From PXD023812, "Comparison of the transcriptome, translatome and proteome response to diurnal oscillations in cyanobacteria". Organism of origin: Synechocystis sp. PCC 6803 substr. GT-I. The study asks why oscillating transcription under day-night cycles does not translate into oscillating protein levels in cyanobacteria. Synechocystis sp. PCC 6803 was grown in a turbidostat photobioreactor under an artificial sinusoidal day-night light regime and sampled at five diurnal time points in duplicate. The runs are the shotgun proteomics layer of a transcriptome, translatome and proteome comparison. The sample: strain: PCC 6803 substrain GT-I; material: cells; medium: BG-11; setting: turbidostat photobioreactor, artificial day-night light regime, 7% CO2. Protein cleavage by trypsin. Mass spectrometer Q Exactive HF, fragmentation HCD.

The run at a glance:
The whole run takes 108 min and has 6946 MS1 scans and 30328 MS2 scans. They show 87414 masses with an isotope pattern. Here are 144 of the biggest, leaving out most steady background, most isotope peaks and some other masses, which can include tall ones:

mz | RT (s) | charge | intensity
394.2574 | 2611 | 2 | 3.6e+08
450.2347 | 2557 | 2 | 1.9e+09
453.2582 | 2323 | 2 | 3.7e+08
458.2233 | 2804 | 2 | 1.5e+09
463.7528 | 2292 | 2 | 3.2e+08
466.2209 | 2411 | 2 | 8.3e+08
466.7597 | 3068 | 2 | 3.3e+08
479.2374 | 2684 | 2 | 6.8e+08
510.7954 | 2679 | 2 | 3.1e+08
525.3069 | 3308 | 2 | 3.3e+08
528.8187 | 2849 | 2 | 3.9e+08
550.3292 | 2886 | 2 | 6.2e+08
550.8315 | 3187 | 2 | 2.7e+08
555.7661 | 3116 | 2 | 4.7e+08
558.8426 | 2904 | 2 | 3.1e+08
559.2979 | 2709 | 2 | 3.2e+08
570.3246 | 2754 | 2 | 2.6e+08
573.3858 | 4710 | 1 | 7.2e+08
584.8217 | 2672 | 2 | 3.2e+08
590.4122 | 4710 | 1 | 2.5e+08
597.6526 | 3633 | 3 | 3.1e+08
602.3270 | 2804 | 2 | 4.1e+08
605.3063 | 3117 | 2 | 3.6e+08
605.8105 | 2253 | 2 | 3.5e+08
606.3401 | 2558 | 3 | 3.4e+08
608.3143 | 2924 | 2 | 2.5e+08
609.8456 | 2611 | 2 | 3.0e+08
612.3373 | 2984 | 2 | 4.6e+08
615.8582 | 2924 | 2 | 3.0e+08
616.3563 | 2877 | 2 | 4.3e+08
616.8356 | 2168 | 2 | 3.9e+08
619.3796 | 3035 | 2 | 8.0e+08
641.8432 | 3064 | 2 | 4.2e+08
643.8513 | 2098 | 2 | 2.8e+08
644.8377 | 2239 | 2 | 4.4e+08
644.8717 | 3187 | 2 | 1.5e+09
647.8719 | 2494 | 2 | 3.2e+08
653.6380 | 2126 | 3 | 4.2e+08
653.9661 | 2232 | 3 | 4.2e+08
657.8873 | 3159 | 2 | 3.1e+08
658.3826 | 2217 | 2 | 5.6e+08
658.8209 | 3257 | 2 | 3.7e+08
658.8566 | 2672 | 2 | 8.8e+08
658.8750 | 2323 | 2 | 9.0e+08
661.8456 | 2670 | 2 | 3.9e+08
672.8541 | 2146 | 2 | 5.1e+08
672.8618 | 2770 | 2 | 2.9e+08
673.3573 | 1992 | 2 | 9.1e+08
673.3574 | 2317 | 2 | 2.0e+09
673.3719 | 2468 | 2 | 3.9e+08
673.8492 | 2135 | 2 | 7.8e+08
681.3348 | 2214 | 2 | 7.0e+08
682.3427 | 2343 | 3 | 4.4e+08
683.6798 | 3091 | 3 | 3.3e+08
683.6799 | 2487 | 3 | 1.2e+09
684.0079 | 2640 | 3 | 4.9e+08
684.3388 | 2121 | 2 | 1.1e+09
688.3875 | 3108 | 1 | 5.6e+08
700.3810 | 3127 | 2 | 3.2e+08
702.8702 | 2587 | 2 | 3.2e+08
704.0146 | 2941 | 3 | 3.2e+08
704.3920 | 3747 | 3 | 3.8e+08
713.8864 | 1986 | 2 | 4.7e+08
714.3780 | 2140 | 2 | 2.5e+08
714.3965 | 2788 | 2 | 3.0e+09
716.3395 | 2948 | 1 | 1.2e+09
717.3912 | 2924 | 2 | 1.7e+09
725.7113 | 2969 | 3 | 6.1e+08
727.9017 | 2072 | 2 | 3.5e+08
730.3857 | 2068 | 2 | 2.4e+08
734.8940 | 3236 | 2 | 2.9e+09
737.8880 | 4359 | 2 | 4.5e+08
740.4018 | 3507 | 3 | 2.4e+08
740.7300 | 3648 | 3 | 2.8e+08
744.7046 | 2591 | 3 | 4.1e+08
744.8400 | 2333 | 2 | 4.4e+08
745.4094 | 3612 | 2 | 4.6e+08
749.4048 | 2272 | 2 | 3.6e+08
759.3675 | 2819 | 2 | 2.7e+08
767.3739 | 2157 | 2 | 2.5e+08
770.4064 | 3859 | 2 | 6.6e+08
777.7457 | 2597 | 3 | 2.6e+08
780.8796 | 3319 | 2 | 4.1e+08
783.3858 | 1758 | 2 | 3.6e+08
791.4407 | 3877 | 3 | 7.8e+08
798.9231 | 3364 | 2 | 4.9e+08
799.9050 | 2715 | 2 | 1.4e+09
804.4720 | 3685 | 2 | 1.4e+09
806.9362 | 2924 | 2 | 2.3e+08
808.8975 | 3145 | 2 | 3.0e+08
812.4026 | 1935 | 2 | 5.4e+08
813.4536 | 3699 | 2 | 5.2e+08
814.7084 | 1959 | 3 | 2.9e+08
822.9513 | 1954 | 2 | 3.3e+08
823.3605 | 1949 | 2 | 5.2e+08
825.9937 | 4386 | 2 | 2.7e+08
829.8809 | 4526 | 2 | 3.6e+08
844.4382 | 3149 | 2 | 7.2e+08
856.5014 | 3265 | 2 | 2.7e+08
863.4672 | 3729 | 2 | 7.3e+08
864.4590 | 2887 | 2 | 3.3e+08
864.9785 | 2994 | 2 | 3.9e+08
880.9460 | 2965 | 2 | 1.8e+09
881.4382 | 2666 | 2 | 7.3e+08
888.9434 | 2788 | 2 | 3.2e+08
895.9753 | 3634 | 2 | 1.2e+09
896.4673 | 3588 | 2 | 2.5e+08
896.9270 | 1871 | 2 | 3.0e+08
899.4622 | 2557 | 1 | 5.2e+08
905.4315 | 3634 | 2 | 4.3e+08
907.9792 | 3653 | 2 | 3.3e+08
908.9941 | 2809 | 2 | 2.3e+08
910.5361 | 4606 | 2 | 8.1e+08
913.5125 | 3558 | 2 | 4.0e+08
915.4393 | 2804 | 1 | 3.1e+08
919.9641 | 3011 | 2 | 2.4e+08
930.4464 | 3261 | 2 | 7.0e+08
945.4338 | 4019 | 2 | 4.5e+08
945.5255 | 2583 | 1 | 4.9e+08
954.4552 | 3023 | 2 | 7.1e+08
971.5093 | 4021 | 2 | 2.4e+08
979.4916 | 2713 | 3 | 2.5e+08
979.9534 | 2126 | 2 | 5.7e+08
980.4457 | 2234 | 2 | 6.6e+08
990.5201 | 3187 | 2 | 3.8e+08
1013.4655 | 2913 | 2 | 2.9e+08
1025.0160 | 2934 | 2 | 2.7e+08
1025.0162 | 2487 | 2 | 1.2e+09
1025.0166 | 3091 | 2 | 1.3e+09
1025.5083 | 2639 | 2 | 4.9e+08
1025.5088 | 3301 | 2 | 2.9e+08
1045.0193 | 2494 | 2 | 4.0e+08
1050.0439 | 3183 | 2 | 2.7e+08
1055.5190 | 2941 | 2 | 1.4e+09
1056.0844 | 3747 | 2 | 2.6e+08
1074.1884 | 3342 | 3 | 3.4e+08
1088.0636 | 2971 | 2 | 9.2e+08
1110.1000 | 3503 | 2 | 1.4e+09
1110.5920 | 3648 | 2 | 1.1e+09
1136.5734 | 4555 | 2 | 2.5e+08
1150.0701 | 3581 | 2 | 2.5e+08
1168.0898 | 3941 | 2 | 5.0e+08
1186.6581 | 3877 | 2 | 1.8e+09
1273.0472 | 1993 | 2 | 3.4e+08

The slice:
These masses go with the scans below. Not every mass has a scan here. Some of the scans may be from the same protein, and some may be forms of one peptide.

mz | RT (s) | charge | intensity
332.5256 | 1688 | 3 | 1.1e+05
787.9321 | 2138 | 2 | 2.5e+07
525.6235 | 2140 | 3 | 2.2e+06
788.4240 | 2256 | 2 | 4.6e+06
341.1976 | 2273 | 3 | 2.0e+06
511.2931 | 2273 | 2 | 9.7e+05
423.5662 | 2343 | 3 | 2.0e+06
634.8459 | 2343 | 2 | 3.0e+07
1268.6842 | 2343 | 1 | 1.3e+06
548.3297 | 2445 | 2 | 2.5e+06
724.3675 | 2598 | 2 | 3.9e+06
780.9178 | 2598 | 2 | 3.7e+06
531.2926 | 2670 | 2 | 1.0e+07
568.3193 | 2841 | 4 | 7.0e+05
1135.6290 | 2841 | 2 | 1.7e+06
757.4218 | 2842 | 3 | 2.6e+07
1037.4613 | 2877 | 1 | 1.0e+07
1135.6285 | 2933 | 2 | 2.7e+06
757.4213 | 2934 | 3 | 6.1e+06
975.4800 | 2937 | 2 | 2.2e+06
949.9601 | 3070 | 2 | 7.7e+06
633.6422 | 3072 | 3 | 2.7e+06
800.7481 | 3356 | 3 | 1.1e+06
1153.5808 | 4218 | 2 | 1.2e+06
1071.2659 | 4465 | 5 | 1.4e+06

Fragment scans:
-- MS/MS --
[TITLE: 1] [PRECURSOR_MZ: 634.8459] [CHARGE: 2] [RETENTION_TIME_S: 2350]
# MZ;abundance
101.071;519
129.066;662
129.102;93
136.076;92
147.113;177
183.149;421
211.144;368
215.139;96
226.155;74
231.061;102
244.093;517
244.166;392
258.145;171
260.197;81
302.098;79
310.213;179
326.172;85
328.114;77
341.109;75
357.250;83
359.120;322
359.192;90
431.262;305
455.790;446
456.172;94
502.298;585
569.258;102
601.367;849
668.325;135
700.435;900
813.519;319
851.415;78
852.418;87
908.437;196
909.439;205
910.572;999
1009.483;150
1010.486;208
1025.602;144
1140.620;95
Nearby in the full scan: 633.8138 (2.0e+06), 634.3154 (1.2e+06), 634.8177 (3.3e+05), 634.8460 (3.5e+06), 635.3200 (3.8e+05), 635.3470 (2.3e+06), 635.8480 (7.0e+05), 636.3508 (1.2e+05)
Call: GADDPIVVAGNIK
How sure: firm
Other contenders: nothing close
From: Uncharacterized protein sll1783 (sll1783, P73602)
Fragment assignments: 101.071 -> a2; 129.066 -> b2; 129.102 -> y1-H2O; 147.113 -> y1; 183.149 -> internal-PI-CO; 211.144 -> internal-PI; 231.061 -> internal-DD; 244.093 -> b3; 260.197 -> y2; 302.098 -> internal-ADD; 310.213 -> internal-PIV; 326.172 -> internal-DPI; 328.114 -> internal-DDP; 341.109 -> b4-H2O; 359.120 -> b4; 431.262 -> y4; 455.790 -> y9^2; 456.172 -> b5; 502.298 -> y5; 569.258 -> b6; 601.367 -> y6; 668.325 -> b7; 700.435 -> y7; 813.519 -> y8; 910.572 -> y9; 1025.602 -> y10; 1140.620 -> y11

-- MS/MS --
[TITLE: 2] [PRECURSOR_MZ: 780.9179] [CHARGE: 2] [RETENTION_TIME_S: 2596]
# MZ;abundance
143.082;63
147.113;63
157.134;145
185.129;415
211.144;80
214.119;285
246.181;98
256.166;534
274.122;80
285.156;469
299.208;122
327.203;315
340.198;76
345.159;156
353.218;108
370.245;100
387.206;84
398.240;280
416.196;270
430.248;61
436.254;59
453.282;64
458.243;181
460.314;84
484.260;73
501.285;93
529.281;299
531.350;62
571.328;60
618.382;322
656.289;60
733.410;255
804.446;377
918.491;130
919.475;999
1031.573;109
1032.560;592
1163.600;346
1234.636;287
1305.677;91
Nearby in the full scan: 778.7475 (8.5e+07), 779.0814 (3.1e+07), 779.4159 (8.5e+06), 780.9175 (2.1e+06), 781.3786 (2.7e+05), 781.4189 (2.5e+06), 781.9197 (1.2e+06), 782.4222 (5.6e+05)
Call: IAAAAMIN(deam)AN(deam)SATIVK
How sure: firm
Other contenders: nothing close
From: Allophycocyanin subunit beta-18 (apcF, P74551)
Fragment assignments: 143.082 -> internal-AA; 147.113 -> y1; 157.134 -> a2; 185.129 -> b2; 214.119 -> internal-AAA; 246.181 -> y2; 256.166 -> b3; 274.122 -> internal-AAM; 285.156 -> internal-AAAA; 299.208 -> a4; 327.203 -> b4; 345.159 -> internal-AAAM; 370.245 -> a5; 387.206 -> internal-AAMI; 398.240 -> b5; 460.314 -> y4; 501.285 -> a6; 529.281 -> b6; 531.350 -> y5; 618.382 -> y6; 733.410 -> y7; 804.446 -> y8; 919.475 -> y9; 1032.560 -> y10; 1163.600 -> y11; 1234.636 -> y12; 1305.677 -> y13

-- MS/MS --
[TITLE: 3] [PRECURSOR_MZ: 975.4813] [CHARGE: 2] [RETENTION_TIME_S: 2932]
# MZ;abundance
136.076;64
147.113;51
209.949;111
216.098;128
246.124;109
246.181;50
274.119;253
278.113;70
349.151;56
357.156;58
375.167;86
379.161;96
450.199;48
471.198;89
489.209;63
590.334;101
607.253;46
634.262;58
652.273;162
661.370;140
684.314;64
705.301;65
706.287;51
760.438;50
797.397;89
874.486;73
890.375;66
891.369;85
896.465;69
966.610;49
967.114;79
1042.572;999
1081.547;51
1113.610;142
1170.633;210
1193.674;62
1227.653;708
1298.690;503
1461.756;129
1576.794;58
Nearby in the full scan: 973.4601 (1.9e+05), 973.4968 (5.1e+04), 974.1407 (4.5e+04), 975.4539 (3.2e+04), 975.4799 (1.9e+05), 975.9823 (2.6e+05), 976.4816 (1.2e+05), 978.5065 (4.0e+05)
Call: SWTNYAGGAPANVAC(cam)ALVK
How sure: firm
Other contenders: nothing close
From: Fructokinase (cscK, P73521)
Fragment assignments: 136.076 -> Imm-Y; 147.113 -> y1; 216.098 -> internal-TN; 246.124 -> a2; 246.181 -> y2; 274.119 -> b2; 278.113 -> internal-NY; 349.151 -> internal-NYA; 357.156 -> b3-H2O; 375.167 -> b3; 379.161 -> internal-TNY; 450.199 -> internal-TNYA; 471.198 -> b4-H2O; 489.209 -> b4; 590.334 -> y5; 634.262 -> b5-H2O; 652.273 -> b5; 661.370 -> y6; 705.301 -> b6-H2O; 706.287 -> b6-NH3; 760.438 -> y7; 874.486 -> y8; 890.375 -> b9-H2O; 891.369 -> b9-NH3; 1042.572 -> y10; 1113.610 -> y11; 1170.633 -> y12; 1227.653 -> y13; 1298.690 -> y14; 1461.756 -> y15

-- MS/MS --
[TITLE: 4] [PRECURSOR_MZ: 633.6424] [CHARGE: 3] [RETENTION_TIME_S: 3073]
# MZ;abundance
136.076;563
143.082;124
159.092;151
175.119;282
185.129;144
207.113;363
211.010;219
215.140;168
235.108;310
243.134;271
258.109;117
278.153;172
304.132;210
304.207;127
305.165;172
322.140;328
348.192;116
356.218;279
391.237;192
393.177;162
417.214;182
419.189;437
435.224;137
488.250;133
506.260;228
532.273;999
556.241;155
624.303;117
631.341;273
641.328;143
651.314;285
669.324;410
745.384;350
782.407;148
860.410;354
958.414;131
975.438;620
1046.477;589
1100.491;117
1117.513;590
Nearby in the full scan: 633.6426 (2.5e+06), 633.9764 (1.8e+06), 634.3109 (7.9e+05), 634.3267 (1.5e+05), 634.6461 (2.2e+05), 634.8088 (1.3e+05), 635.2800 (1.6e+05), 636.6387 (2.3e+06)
Call: YASYALIAADN(deam)NVLDER
How sure: good
Other contenders: nothing close
From: Allophycocyanin subunit beta-18 (apcF, P74551)
Fragment assignments: 136.076 -> Imm-Y; 143.082 -> internal-AA; 175.119 -> y1; 185.129 -> internal-AL; 207.113 -> a2; 235.108 -> b2; 258.109 -> internal-AAD; 304.132 -> b3-H2O; 322.140 -> b3; 348.192 -> internal-YAL; 393.177 -> internal-ASYA; 419.189 -> y3; 435.224 -> internal-SYAL; 532.273 -> y4; 556.241 -> b5; 631.341 -> y5; 641.328 -> a6; 651.314 -> b6-H2O; 669.324 -> b6; 745.384 -> y6; 782.407 -> b7; 860.410 -> y7; 958.414 -> y8-NH3; 975.438 -> y8; 1046.477 -> y9; 1100.491 -> y10-NH3; 1117.513 -> y10

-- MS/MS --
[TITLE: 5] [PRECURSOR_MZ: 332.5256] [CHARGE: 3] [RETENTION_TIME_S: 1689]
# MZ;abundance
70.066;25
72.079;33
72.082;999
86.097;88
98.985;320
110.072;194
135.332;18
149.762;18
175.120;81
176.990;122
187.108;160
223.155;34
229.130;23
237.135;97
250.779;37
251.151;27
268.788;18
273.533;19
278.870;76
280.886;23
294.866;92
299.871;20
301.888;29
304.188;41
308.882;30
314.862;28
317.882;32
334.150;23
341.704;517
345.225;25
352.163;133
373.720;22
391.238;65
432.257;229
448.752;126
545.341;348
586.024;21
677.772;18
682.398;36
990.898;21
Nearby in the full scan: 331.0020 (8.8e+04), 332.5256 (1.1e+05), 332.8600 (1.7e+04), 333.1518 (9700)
Call: VDVHLSVAR
How sure: firm
Other contenders: nothing close
From: Ribosome hibernation promotion factor (hpf, P74518)
Fragment assignments: 72.082 -> Imm-V; 86.097 -> Imm-L/I; 110.072 -> Imm-H; 175.120 -> y1; 187.108 -> a2; 223.155 -> internal-HL-CO; 229.130 -> y2-NH3; 237.135 -> internal-VH; 251.151 -> internal-HL; 341.704 -> y6^2; 345.225 -> y3; 352.163 -> internal-DVH; 391.238 -> y7^2; 432.257 -> y4; 448.752 -> y8^2; 545.341 -> y5; 682.398 -> y6

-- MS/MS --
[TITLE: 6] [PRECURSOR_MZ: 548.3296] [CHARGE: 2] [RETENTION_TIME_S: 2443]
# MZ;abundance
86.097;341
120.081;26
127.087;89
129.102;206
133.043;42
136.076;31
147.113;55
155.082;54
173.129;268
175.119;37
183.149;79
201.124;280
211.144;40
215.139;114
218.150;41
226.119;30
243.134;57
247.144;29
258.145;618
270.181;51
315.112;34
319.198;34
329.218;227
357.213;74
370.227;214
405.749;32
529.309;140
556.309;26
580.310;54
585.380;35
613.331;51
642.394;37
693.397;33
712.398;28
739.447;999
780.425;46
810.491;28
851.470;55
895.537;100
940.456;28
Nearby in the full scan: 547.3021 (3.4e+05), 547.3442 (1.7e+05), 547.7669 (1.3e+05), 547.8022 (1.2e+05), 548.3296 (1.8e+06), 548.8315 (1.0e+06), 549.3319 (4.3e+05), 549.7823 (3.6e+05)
Call: SLGVPIGPTVR
How sure: firm
Other contenders: nothing close
From: Allophycocyanin subunit beta-18 (apcF, P74551)
Fragment assignments: 86.097 -> Imm-L/I; 127.087 -> internal-GP-CO; 155.082 -> internal-GP; 173.129 -> a2; 175.119 -> y1; 183.149 -> internal-PI-CO; 201.124 -> b2; 211.144 -> internal-PI; 258.145 -> b3; 270.181 -> internal-LGV; 329.218 -> a4; 357.213 -> b4; 370.227 -> y7^2; 529.309 -> y5; 642.394 -> y6; 739.447 -> y7; 895.537 -> y9

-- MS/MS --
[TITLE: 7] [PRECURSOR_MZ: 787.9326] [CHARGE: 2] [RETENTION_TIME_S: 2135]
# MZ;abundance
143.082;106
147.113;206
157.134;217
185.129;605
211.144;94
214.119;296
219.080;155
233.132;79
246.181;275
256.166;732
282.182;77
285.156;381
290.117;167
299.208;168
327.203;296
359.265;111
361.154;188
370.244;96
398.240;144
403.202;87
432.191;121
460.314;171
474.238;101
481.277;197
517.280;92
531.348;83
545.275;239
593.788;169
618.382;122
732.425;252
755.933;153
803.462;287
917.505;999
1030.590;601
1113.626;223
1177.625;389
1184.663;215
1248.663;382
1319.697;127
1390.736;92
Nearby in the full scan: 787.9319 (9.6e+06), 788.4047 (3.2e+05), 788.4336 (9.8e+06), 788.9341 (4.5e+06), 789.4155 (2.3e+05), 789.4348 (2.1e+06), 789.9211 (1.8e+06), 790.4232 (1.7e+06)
Against scan 2, the neutral mass is about 14.03 Da heavier. Shared peaks include that scan's b3, b4, b5, y1, y2, y4, y5 and y6. Moved by the same mass: scan 2's y11 to 1177.625, y12 to 1248.663, y13 to 1319.697.
Call: IAAAAM(ox)INANSATIVK
How sure: firm
Other contenders: nothing close
From: Allophycocyanin subunit beta-18 (apcF, P74551)
Fragment assignments: 143.082 -> internal-AA; 147.113 -> y1; 157.134 -> a2; 185.129 -> b2; 214.119 -> internal-AAA; 219.080 -> internal-AM(ox); 246.181 -> y2; 256.166 -> b3; 285.156 -> internal-AAAA; 290.117 -> internal-AAM(ox); 299.208 -> a4; 327.203 -> b4; 359.265 -> y3; 361.154 -> internal-AAAM(ox); 370.244 -> a5; 398.240 -> b5; 403.202 -> internal-AAM(ox)I; 460.314 -> y4; 481.277 -> b6-CH4SO; 517.280 -> a6; 531.348 -> y5; 545.275 -> b6; 618.382 -> y6; 732.425 -> y7; 755.933 -> prec-CH4SO^2; 803.462 -> y8; 917.505 -> y9; 1030.590 -> y10; 1113.626 -> y11-CH4SO; 1177.625 -> y11; 1184.663 -> y12-CH4SO; 1248.663 -> y12; 1319.697 -> y13; 1390.736 -> y14

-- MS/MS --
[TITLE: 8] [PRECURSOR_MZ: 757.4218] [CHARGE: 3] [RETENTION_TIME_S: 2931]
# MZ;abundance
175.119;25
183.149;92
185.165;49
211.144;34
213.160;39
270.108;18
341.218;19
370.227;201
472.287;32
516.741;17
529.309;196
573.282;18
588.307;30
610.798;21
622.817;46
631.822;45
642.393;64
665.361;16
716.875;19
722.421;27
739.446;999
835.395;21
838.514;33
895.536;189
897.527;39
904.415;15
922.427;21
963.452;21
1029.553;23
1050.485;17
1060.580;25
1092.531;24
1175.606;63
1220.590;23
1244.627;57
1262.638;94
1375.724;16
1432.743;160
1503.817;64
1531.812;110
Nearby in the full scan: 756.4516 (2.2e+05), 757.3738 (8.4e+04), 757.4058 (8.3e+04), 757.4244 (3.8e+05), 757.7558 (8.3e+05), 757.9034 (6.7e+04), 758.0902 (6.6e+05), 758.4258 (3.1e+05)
Compared with scan 6, the neutral mass is about 1174.60 Da heavier. Shared peaks include that scan's y1, y5, y6, y7, y7^2 and y9. Shifted by that mass: that scan's b2 to 1375.724 (b12 here), b3 to 1432.743 (b13 here), b4 to 1531.812 (b14 here).
Call: VLQGLRETYN(deam)SLGVPIGPTVR
How sure: firm
Other contenders: nothing close
From: Allophycocyanin subunit beta-18 (apcF, P74551)
Fragment assignments: 175.119 -> y1; 183.149 -> internal-PI-CO; 185.165 -> a2; 211.144 -> internal-PI; 213.160 -> b2; 341.218 -> b3; 370.227 -> y7^2; 472.287 -> y4; 529.309 -> y5; 588.307 -> b10^2; 622.817 -> b11-H2O^2; 631.822 -> b11^2; 642.393 -> y6; 716.875 -> b13^2; 722.421 -> y7-NH3; 739.446 -> y7; 838.514 -> y8; 895.536 -> y9; 1029.553 -> y19^2; 1060.580 -> b9; 1175.606 -> b10; 1244.627 -> b11-H2O; 1262.638 -> b11; 1375.724 -> b12; 1432.743 -> b13; 1503.817 -> a14; 1531.812 -> b14

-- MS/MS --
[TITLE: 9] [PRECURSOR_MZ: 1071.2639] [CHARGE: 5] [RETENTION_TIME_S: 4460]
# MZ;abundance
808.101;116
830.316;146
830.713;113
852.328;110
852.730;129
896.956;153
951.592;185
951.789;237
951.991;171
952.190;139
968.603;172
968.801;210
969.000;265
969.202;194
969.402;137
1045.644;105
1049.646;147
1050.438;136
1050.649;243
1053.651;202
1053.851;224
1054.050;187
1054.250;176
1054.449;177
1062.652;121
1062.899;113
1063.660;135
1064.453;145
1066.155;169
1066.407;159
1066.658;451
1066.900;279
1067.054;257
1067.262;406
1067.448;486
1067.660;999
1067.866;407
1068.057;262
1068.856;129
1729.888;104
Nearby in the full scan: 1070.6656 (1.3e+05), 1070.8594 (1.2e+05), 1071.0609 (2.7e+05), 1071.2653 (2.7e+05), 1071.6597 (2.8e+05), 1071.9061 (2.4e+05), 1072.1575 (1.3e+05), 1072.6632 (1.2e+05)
Call: unassigned

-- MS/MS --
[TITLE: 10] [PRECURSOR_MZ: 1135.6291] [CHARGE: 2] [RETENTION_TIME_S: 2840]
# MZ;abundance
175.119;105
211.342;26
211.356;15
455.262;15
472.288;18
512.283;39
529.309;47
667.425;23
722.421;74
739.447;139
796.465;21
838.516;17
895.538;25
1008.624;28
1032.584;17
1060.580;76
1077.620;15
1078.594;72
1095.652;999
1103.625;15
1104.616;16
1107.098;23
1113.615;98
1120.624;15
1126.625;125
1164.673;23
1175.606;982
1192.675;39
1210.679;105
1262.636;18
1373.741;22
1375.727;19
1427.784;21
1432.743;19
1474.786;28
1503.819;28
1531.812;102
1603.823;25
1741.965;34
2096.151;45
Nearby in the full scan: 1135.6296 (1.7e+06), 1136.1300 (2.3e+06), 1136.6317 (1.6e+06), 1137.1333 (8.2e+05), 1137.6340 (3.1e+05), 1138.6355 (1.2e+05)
Same neutral mass as scan 8, in a different charge state, but 2 min earlier. The peaks in common include that scan's b13, b14, y1, y4, y5, y7, y8 and y9.
Call: VLQGLRETYN(deam)SLGVPIGPTVR
How sure: firm
Other contenders: nothing close
From: Allophycocyanin subunit beta-18 (apcF, P74551)
Fragment assignments: 175.119 -> y1; 455.262 -> y4-NH3; 472.288 -> y4; 512.283 -> y5-NH3; 529.309 -> y5; 667.425 -> b6; 722.421 -> y7-NH3; 739.447 -> y7; 796.465 -> b7; 838.516 -> y8; 895.538 -> y9; 1008.624 -> y10; 1032.584 -> a9; 1060.580 -> b9; 1095.652 -> y11; 1126.625 -> prec-H2O^2; 1175.606 -> b10; 1192.675 -> y12-H2O; 1210.679 -> y12; 1262.636 -> b11; 1373.741 -> y13; 1375.727 -> b12; 1432.743 -> b13; 1474.786 -> y14; 1503.819 -> a14; 1531.812 -> b14; 1603.823 -> y15; 2096.151 -> b20

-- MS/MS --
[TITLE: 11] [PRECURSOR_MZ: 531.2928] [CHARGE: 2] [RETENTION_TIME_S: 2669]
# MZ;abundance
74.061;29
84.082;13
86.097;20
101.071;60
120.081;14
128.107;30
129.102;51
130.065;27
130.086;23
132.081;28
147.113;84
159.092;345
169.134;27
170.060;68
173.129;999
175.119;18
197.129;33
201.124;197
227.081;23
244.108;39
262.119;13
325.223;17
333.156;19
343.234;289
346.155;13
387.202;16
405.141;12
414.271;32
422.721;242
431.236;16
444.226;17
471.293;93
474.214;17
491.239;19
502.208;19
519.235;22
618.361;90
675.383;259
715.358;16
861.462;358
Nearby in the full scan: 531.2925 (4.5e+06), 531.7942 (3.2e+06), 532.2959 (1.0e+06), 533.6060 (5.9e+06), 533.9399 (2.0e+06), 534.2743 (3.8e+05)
Call: TVWGFGAPVK
How sure: firm
Other contenders: nothing close
From: Slr1763 protein (slr1763, P73040)
Fragment assignments: 74.061 -> a1; 84.082 -> Imm-K-NH3; 120.081 -> Imm-F; 129.102 -> y1-H2O; 130.086 -> y1-NH3; 147.113 -> y1; 159.092 -> Imm-W; 169.134 -> internal-PV-CO; 173.129 -> a2; 197.129 -> internal-PV; 201.124 -> b2; 244.108 -> internal-WG; 262.119 -> internal-GFG; 325.223 -> y3-H2O; 333.156 -> internal-GFGA; 343.234 -> y3; 387.202 -> b3; 414.271 -> y4; 422.721 -> y8-NH3^2; 431.236 -> y8^2; 444.226 -> b4; 471.293 -> y5; 618.361 -> y6; 675.383 -> y7; 861.462 -> y8

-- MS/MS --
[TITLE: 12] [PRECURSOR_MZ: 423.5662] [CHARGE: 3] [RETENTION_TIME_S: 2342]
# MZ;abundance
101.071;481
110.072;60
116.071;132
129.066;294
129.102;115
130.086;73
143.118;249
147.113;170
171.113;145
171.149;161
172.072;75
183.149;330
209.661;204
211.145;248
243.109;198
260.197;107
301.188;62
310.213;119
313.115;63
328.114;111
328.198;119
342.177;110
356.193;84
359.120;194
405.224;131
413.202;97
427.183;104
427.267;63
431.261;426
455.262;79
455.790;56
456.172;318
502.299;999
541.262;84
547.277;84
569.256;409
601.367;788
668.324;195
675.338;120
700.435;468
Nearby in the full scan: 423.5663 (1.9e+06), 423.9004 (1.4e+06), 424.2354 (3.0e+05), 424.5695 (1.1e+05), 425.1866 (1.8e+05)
Same neutral mass as scan 1, in a different charge state and at about the same time. Shared peaks include scan 1's b7, y1, y2, y4, y5, y6, y7 and y9^2.
Call: GADDPIVVAGNIK
How sure: firm
Other contenders: nothing close
From: Uncharacterized protein sll1783 (sll1783, P73602)
Fragment assignments: 101.071 -> a2; 129.066 -> b2; 129.102 -> y1-H2O; 130.086 -> y1-NH3; 143.118 -> internal-VA-CO; 147.113 -> y1; 171.113 -> internal-VA; 172.072 -> internal-GN; 183.149 -> internal-PI-CO; 211.145 -> internal-PI; 243.109 -> internal-AGN; 260.197 -> y2; 301.188 -> y6^2; 310.213 -> internal-PIV; 328.114 -> internal-DDP; 342.177 -> internal-VAGN; 356.193 -> internal-AGNI; 359.120 -> b4; 431.261 -> y4; 455.790 -> y9^2; 456.172 -> b5; 502.299 -> y5; 541.262 -> a6; 569.256 -> b6; 601.367 -> y6; 668.324 -> b7; 700.435 -> y7

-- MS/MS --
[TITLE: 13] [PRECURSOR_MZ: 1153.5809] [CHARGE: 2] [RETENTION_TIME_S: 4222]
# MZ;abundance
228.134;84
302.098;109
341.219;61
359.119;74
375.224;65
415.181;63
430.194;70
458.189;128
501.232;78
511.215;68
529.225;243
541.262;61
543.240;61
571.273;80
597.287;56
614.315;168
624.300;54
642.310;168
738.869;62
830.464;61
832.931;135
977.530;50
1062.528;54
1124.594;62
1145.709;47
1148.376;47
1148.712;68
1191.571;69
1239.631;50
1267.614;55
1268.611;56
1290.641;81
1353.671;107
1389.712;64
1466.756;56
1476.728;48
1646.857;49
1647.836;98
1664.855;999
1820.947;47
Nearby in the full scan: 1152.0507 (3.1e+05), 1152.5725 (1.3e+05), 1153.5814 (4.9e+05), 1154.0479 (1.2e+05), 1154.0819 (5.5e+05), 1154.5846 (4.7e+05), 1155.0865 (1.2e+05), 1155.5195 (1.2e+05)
Call: IAN(deam)DAGVPTLNDFFNLEVVEK
How sure: good
Other contenders: nothing close
From: Slr1763 protein (slr1763, P73040)
Fragment assignments: 228.134 -> internal-LN; 302.098 -> internal-AN(deam)D; 359.119 -> internal-N(deam)DAG; 375.224 -> y3; 415.181 -> b4; 541.262 -> internal-PTLND; 543.240 -> b6; 614.315 -> a7; 624.300 -> b7-H2O; 642.310 -> b7; 830.464 -> y7; 832.931 -> y14^2; 977.530 -> y8; 1124.594 -> y9; 1239.631 -> y10; 1353.671 -> y11; 1466.756 -> y12; 1646.857 -> y14-H2O; 1647.836 -> y14-NH3; 1664.855 -> y14; 1820.947 -> y16

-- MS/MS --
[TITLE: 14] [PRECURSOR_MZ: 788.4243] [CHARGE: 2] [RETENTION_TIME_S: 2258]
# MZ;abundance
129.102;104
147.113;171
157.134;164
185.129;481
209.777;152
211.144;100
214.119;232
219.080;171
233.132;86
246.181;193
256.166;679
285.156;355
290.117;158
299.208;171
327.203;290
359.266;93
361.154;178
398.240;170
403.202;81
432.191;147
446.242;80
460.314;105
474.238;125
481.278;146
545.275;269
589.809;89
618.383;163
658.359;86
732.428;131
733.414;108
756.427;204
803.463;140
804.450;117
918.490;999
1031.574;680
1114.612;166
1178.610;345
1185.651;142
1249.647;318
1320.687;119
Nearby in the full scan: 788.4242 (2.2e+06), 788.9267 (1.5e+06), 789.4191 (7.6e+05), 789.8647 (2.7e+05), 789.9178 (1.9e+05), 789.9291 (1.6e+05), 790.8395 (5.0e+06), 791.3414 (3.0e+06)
Compared with scan 7, the neutral mass is about 0.98 Da heavier. The peaks in common include scan 7's b6, y1, y2, y3, y4, y6, y7 and y8. Shifted by that mass: that scan's y9 to 918.490, y10 to 1031.574, y11 to 1178.610, y12 to 1249.647, y13 to 1320.687.
Call: IAAAAM(ox)IN(deam)ANSATIVK
How sure: fair
Other contenders: IAAAAM(ox)INAN(deam)SATIVK, speculative
From: Allophycocyanin subunit beta-18 (apcF, P74551)
Fragment assignments, assuming the first: 129.102 -> y1-H2O; 147.113 -> y1; 157.134 -> a2; 185.129 -> b2; 214.119 -> internal-AAA; 219.080 -> internal-AM(ox); 246.181 -> y2; 256.166 -> b3; 285.156 -> internal-AAAA; 290.117 -> internal-AAM(ox); 299.208 -> a4; 327.203 -> b4; 359.266 -> y3; 361.154 -> internal-AAAM(ox); 398.240 -> b5; 403.202 -> internal-AAM(ox)I; 460.314 -> y4; 481.278 -> b6-CH4SO; 545.275 -> b6; 589.809 -> y11^2; 618.383 -> y6; 658.359 -> b7; 732.428 -> y7; 756.427 -> prec-CH4SO^2; 803.463 -> y8; 918.490 -> y9; 1031.574 -> y10; 1114.612 -> y11-CH4SO; 1178.610 -> y11; 1185.651 -> y12-CH4SO; 1249.647 -> y12; 1320.687 -> y13

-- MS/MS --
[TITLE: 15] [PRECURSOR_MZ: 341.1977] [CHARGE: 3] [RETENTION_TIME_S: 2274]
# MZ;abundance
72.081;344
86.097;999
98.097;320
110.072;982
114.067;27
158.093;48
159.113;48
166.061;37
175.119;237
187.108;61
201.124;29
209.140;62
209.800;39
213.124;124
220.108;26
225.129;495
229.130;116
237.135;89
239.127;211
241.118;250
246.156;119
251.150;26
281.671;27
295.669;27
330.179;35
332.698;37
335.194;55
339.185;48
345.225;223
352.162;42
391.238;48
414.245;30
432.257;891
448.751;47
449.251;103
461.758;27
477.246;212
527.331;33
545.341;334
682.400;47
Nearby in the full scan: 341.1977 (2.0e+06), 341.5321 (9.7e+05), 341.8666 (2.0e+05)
Relative to scan 5, this peptide measures about 26.02 Da heavier. Recurring here: that scan's y1, y3, y4, y5, y6, y7^2 and y8^2.
Call: (+26)-VDVHLSVAR
How sure: good
Other contenders: nothing close
From: Ribosome hibernation promotion factor (hpf, P74518)
Fragment assignments: 72.081 -> Imm-V; 86.097 -> Imm-L/I; 98.097 -> a1; 110.072 -> Imm-H; 158.093 -> y1-NH3; 159.113 -> internal-SV-CO; 175.119 -> y1; 187.108 -> internal-SV; 201.124 -> internal-LS; 209.140 -> internal-VH-CO; 213.124 -> a2; 229.130 -> y2-NH3; 237.135 -> internal-VH; 239.127 -> b4^2; 241.118 -> b2; 246.156 -> y2; 251.150 -> internal-HL; 295.669 -> b5^2; 330.179 -> b6-H2O^2; 332.698 -> y6-H2O^2; 335.194 -> prec-H2O^3; 339.185 -> b6^2; 345.225 -> y3; 352.162 -> internal-DVH; 391.238 -> y7^2; 414.245 -> y4-H2O; 432.257 -> y4; 448.751 -> y8^2; 449.251 -> a4; 477.246 -> b4; 527.331 -> y5-H2O; 545.341 -> y5; 682.400 -> y6

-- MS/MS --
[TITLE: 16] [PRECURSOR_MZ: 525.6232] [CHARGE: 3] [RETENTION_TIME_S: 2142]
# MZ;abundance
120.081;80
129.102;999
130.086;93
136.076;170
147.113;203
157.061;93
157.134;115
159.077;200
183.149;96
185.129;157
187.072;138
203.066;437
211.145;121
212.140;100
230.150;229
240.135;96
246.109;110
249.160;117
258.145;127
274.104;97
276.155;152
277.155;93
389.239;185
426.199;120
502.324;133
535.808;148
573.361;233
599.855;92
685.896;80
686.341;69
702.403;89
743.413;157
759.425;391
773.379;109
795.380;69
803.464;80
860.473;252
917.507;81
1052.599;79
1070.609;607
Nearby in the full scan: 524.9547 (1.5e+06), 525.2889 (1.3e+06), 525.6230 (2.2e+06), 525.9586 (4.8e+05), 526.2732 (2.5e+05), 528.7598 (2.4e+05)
The same neutral mass as scan 7, at another charge and at about the same time. Recurring here: that scan's b2, y1, y8 and y9.
Call: IAAAAM(ox)INANSATIVK
How sure: good
Other contenders: nothing close
From: Allophycocyanin subunit beta-18 (apcF, P74551)
Fragment assignments: 129.102 -> y1-H2O; 130.086 -> y1-NH3; 147.113 -> y1; 157.134 -> a2; 185.129 -> b2; 803.464 -> y8; 917.507 -> y9

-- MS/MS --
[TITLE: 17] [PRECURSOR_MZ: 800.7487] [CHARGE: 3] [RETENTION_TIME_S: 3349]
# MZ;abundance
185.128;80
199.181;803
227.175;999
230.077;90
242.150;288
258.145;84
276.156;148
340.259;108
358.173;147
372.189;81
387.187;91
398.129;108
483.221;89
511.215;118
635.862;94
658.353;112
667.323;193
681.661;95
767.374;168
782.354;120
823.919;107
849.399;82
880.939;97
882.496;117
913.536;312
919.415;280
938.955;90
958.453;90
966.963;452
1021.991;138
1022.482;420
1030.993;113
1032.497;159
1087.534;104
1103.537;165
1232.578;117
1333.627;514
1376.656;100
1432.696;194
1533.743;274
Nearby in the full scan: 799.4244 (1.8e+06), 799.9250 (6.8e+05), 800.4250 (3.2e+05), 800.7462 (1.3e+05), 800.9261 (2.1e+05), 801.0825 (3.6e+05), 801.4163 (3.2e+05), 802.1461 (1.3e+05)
Call: LLIQGN(deam)NITVTEAIHDYVEEK
How sure: good
Other contenders: LLIQGNN(deam)ITVTEAIHDYVEEK, speculative
From: Ribosome hibernation promotion factor (hpf, P74518)
Fragment assignments, assuming the first: 185.128 -> internal-AI; 199.181 -> a2; 227.175 -> b2; 230.077 -> internal-N(deam)N; 242.150 -> internal-IQ; 258.145 -> y2-H2O; 276.156 -> y2; 340.259 -> b3; 387.187 -> y3-H2O; 667.323 -> y5; 767.374 -> y13^2; 782.354 -> y6; 823.919 -> y14^2; 880.939 -> y15^2; 919.415 -> y7; 958.453 -> y17-NH3^2; 966.963 -> y17^2; 1021.991 -> y18-H2O^2; 1022.482 -> y18-NH3^2; 1030.993 -> y18^2; 1032.497 -> y8; 1087.534 -> y19^2; 1103.537 -> y9; 1232.578 -> y10; 1333.627 -> y11; 1432.696 -> y12; 1533.743 -> y13

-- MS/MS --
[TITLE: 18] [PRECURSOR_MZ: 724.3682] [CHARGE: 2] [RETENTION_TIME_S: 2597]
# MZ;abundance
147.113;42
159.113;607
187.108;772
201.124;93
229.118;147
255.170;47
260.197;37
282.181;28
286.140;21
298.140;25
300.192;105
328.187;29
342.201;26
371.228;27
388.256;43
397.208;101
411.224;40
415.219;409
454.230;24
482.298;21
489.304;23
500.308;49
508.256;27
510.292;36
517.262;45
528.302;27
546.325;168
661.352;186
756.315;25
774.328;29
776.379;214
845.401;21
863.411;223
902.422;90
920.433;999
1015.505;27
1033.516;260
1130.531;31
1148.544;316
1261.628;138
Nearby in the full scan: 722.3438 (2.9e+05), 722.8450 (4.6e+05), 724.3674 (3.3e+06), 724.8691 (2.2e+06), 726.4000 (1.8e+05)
Call: SVLDIGSN(deam)DGTQLK
How sure: firm
Other contenders: nothing close
From: Slr1763 protein (slr1763, P73040)
Fragment assignments: 147.113 -> y1; 159.113 -> a2; 187.108 -> b2; 201.124 -> internal-LD-CO; 229.118 -> internal-LD; 260.197 -> y2; 282.181 -> b3-H2O; 286.140 -> internal-DIG; 300.192 -> b3; 328.187 -> internal-VLD; 342.201 -> internal-LDI; 371.228 -> y3-NH3; 388.256 -> y3; 397.208 -> b4-H2O; 415.219 -> b4; 489.304 -> y4; 500.308 -> a5; 508.256 -> y10-H2O^2; 510.292 -> b5-H2O; 517.262 -> y10^2; 528.302 -> b5; 546.325 -> y5; 661.352 -> y6; 776.379 -> y7; 845.401 -> y8-H2O; 863.411 -> y8; 920.433 -> y9; 1015.505 -> y10-H2O; 1033.516 -> y10; 1130.531 -> y11-H2O; 1148.544 -> y11; 1261.628 -> y12

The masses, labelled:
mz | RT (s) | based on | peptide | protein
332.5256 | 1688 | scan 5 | VDVHLSVAR | hpf
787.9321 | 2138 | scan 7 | IAAAAM(ox)INANSATIVK | apcF
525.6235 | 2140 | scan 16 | IAAAAM(ox)INANSATIVK | apcF
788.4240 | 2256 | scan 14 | IAAAAM(ox)IN(deam)ANSATIVK (site uncertain) | apcF
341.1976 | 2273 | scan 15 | (+26)-VDVHLSVAR | hpf
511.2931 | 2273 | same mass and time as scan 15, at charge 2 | (+26)-VDVHLSVAR | hpf
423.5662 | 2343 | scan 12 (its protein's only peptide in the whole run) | GADDPIVVAGNIK | sll1783 (rests on one peptide)
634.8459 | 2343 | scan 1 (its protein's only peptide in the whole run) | GADDPIVVAGNIK | sll1783 (rests on one peptide)
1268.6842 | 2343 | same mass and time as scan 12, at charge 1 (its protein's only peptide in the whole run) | GADDPIVVAGNIK | sll1783 (rests on one peptide)
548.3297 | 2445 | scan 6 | SLGVPIGPTVR | apcF
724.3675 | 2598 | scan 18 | SVLDIGSN(deam)DGTQLK | Slr1763 protein (P73040)
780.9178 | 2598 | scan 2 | IAAAAMIN(deam)AN(deam)SATIVK | apcF
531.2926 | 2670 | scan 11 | TVWGFGAPVK | Slr1763 protein (P73040)
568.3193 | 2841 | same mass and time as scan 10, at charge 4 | VLQGLRETYN(deam)SLGVPIGPTVR | apcF
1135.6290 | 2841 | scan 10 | VLQGLRETYN(deam)SLGVPIGPTVR | apcF
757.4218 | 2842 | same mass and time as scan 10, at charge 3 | VLQGLRETYN(deam)SLGVPIGPTVR | apcF
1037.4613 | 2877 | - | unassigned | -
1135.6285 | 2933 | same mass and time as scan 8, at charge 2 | VLQGLRETYN(deam)SLGVPIGPTVR | apcF
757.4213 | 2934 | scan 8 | VLQGLRETYN(deam)SLGVPIGPTVR | apcF
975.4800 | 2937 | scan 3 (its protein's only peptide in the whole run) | SWTNYAGGAPANVAC(cam)ALVK | cscK (rests on one peptide)
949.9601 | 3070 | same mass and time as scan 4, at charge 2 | YASYALIAADN(deam)NVLDER | apcF
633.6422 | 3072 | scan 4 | YASYALIAADN(deam)NVLDER | apcF
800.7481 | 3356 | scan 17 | LLIQGN(deam)NITVTEAIHDYVEEK (site uncertain) | hpf
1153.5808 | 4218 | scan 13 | IAN(deam)DAGVPTLNDFFNLEVVEK | Slr1763 protein (P73040)
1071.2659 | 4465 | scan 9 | unassigned | -

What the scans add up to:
- Scans 2, 4, 6, 7, 8, 10, 14 and 16: 4 peptides of Allophycocyanin subunit beta-18 (apcF, P74551). These scans cover residues 38-53 and 92-129 of its 169 residues.
- Scans 5, 15 and 17: 2 peptides of Ribosome hibernation promotion factor (hpf, P74518). These scans cover residues 3-23 and 38-46 of its 191 residues.
- Scans 11, 13 and 18: 3 peptides of Slr1763 protein (slr1763, P73040). These scans cover residues 99-112, 133-153 and 307-316 of its 400 residues.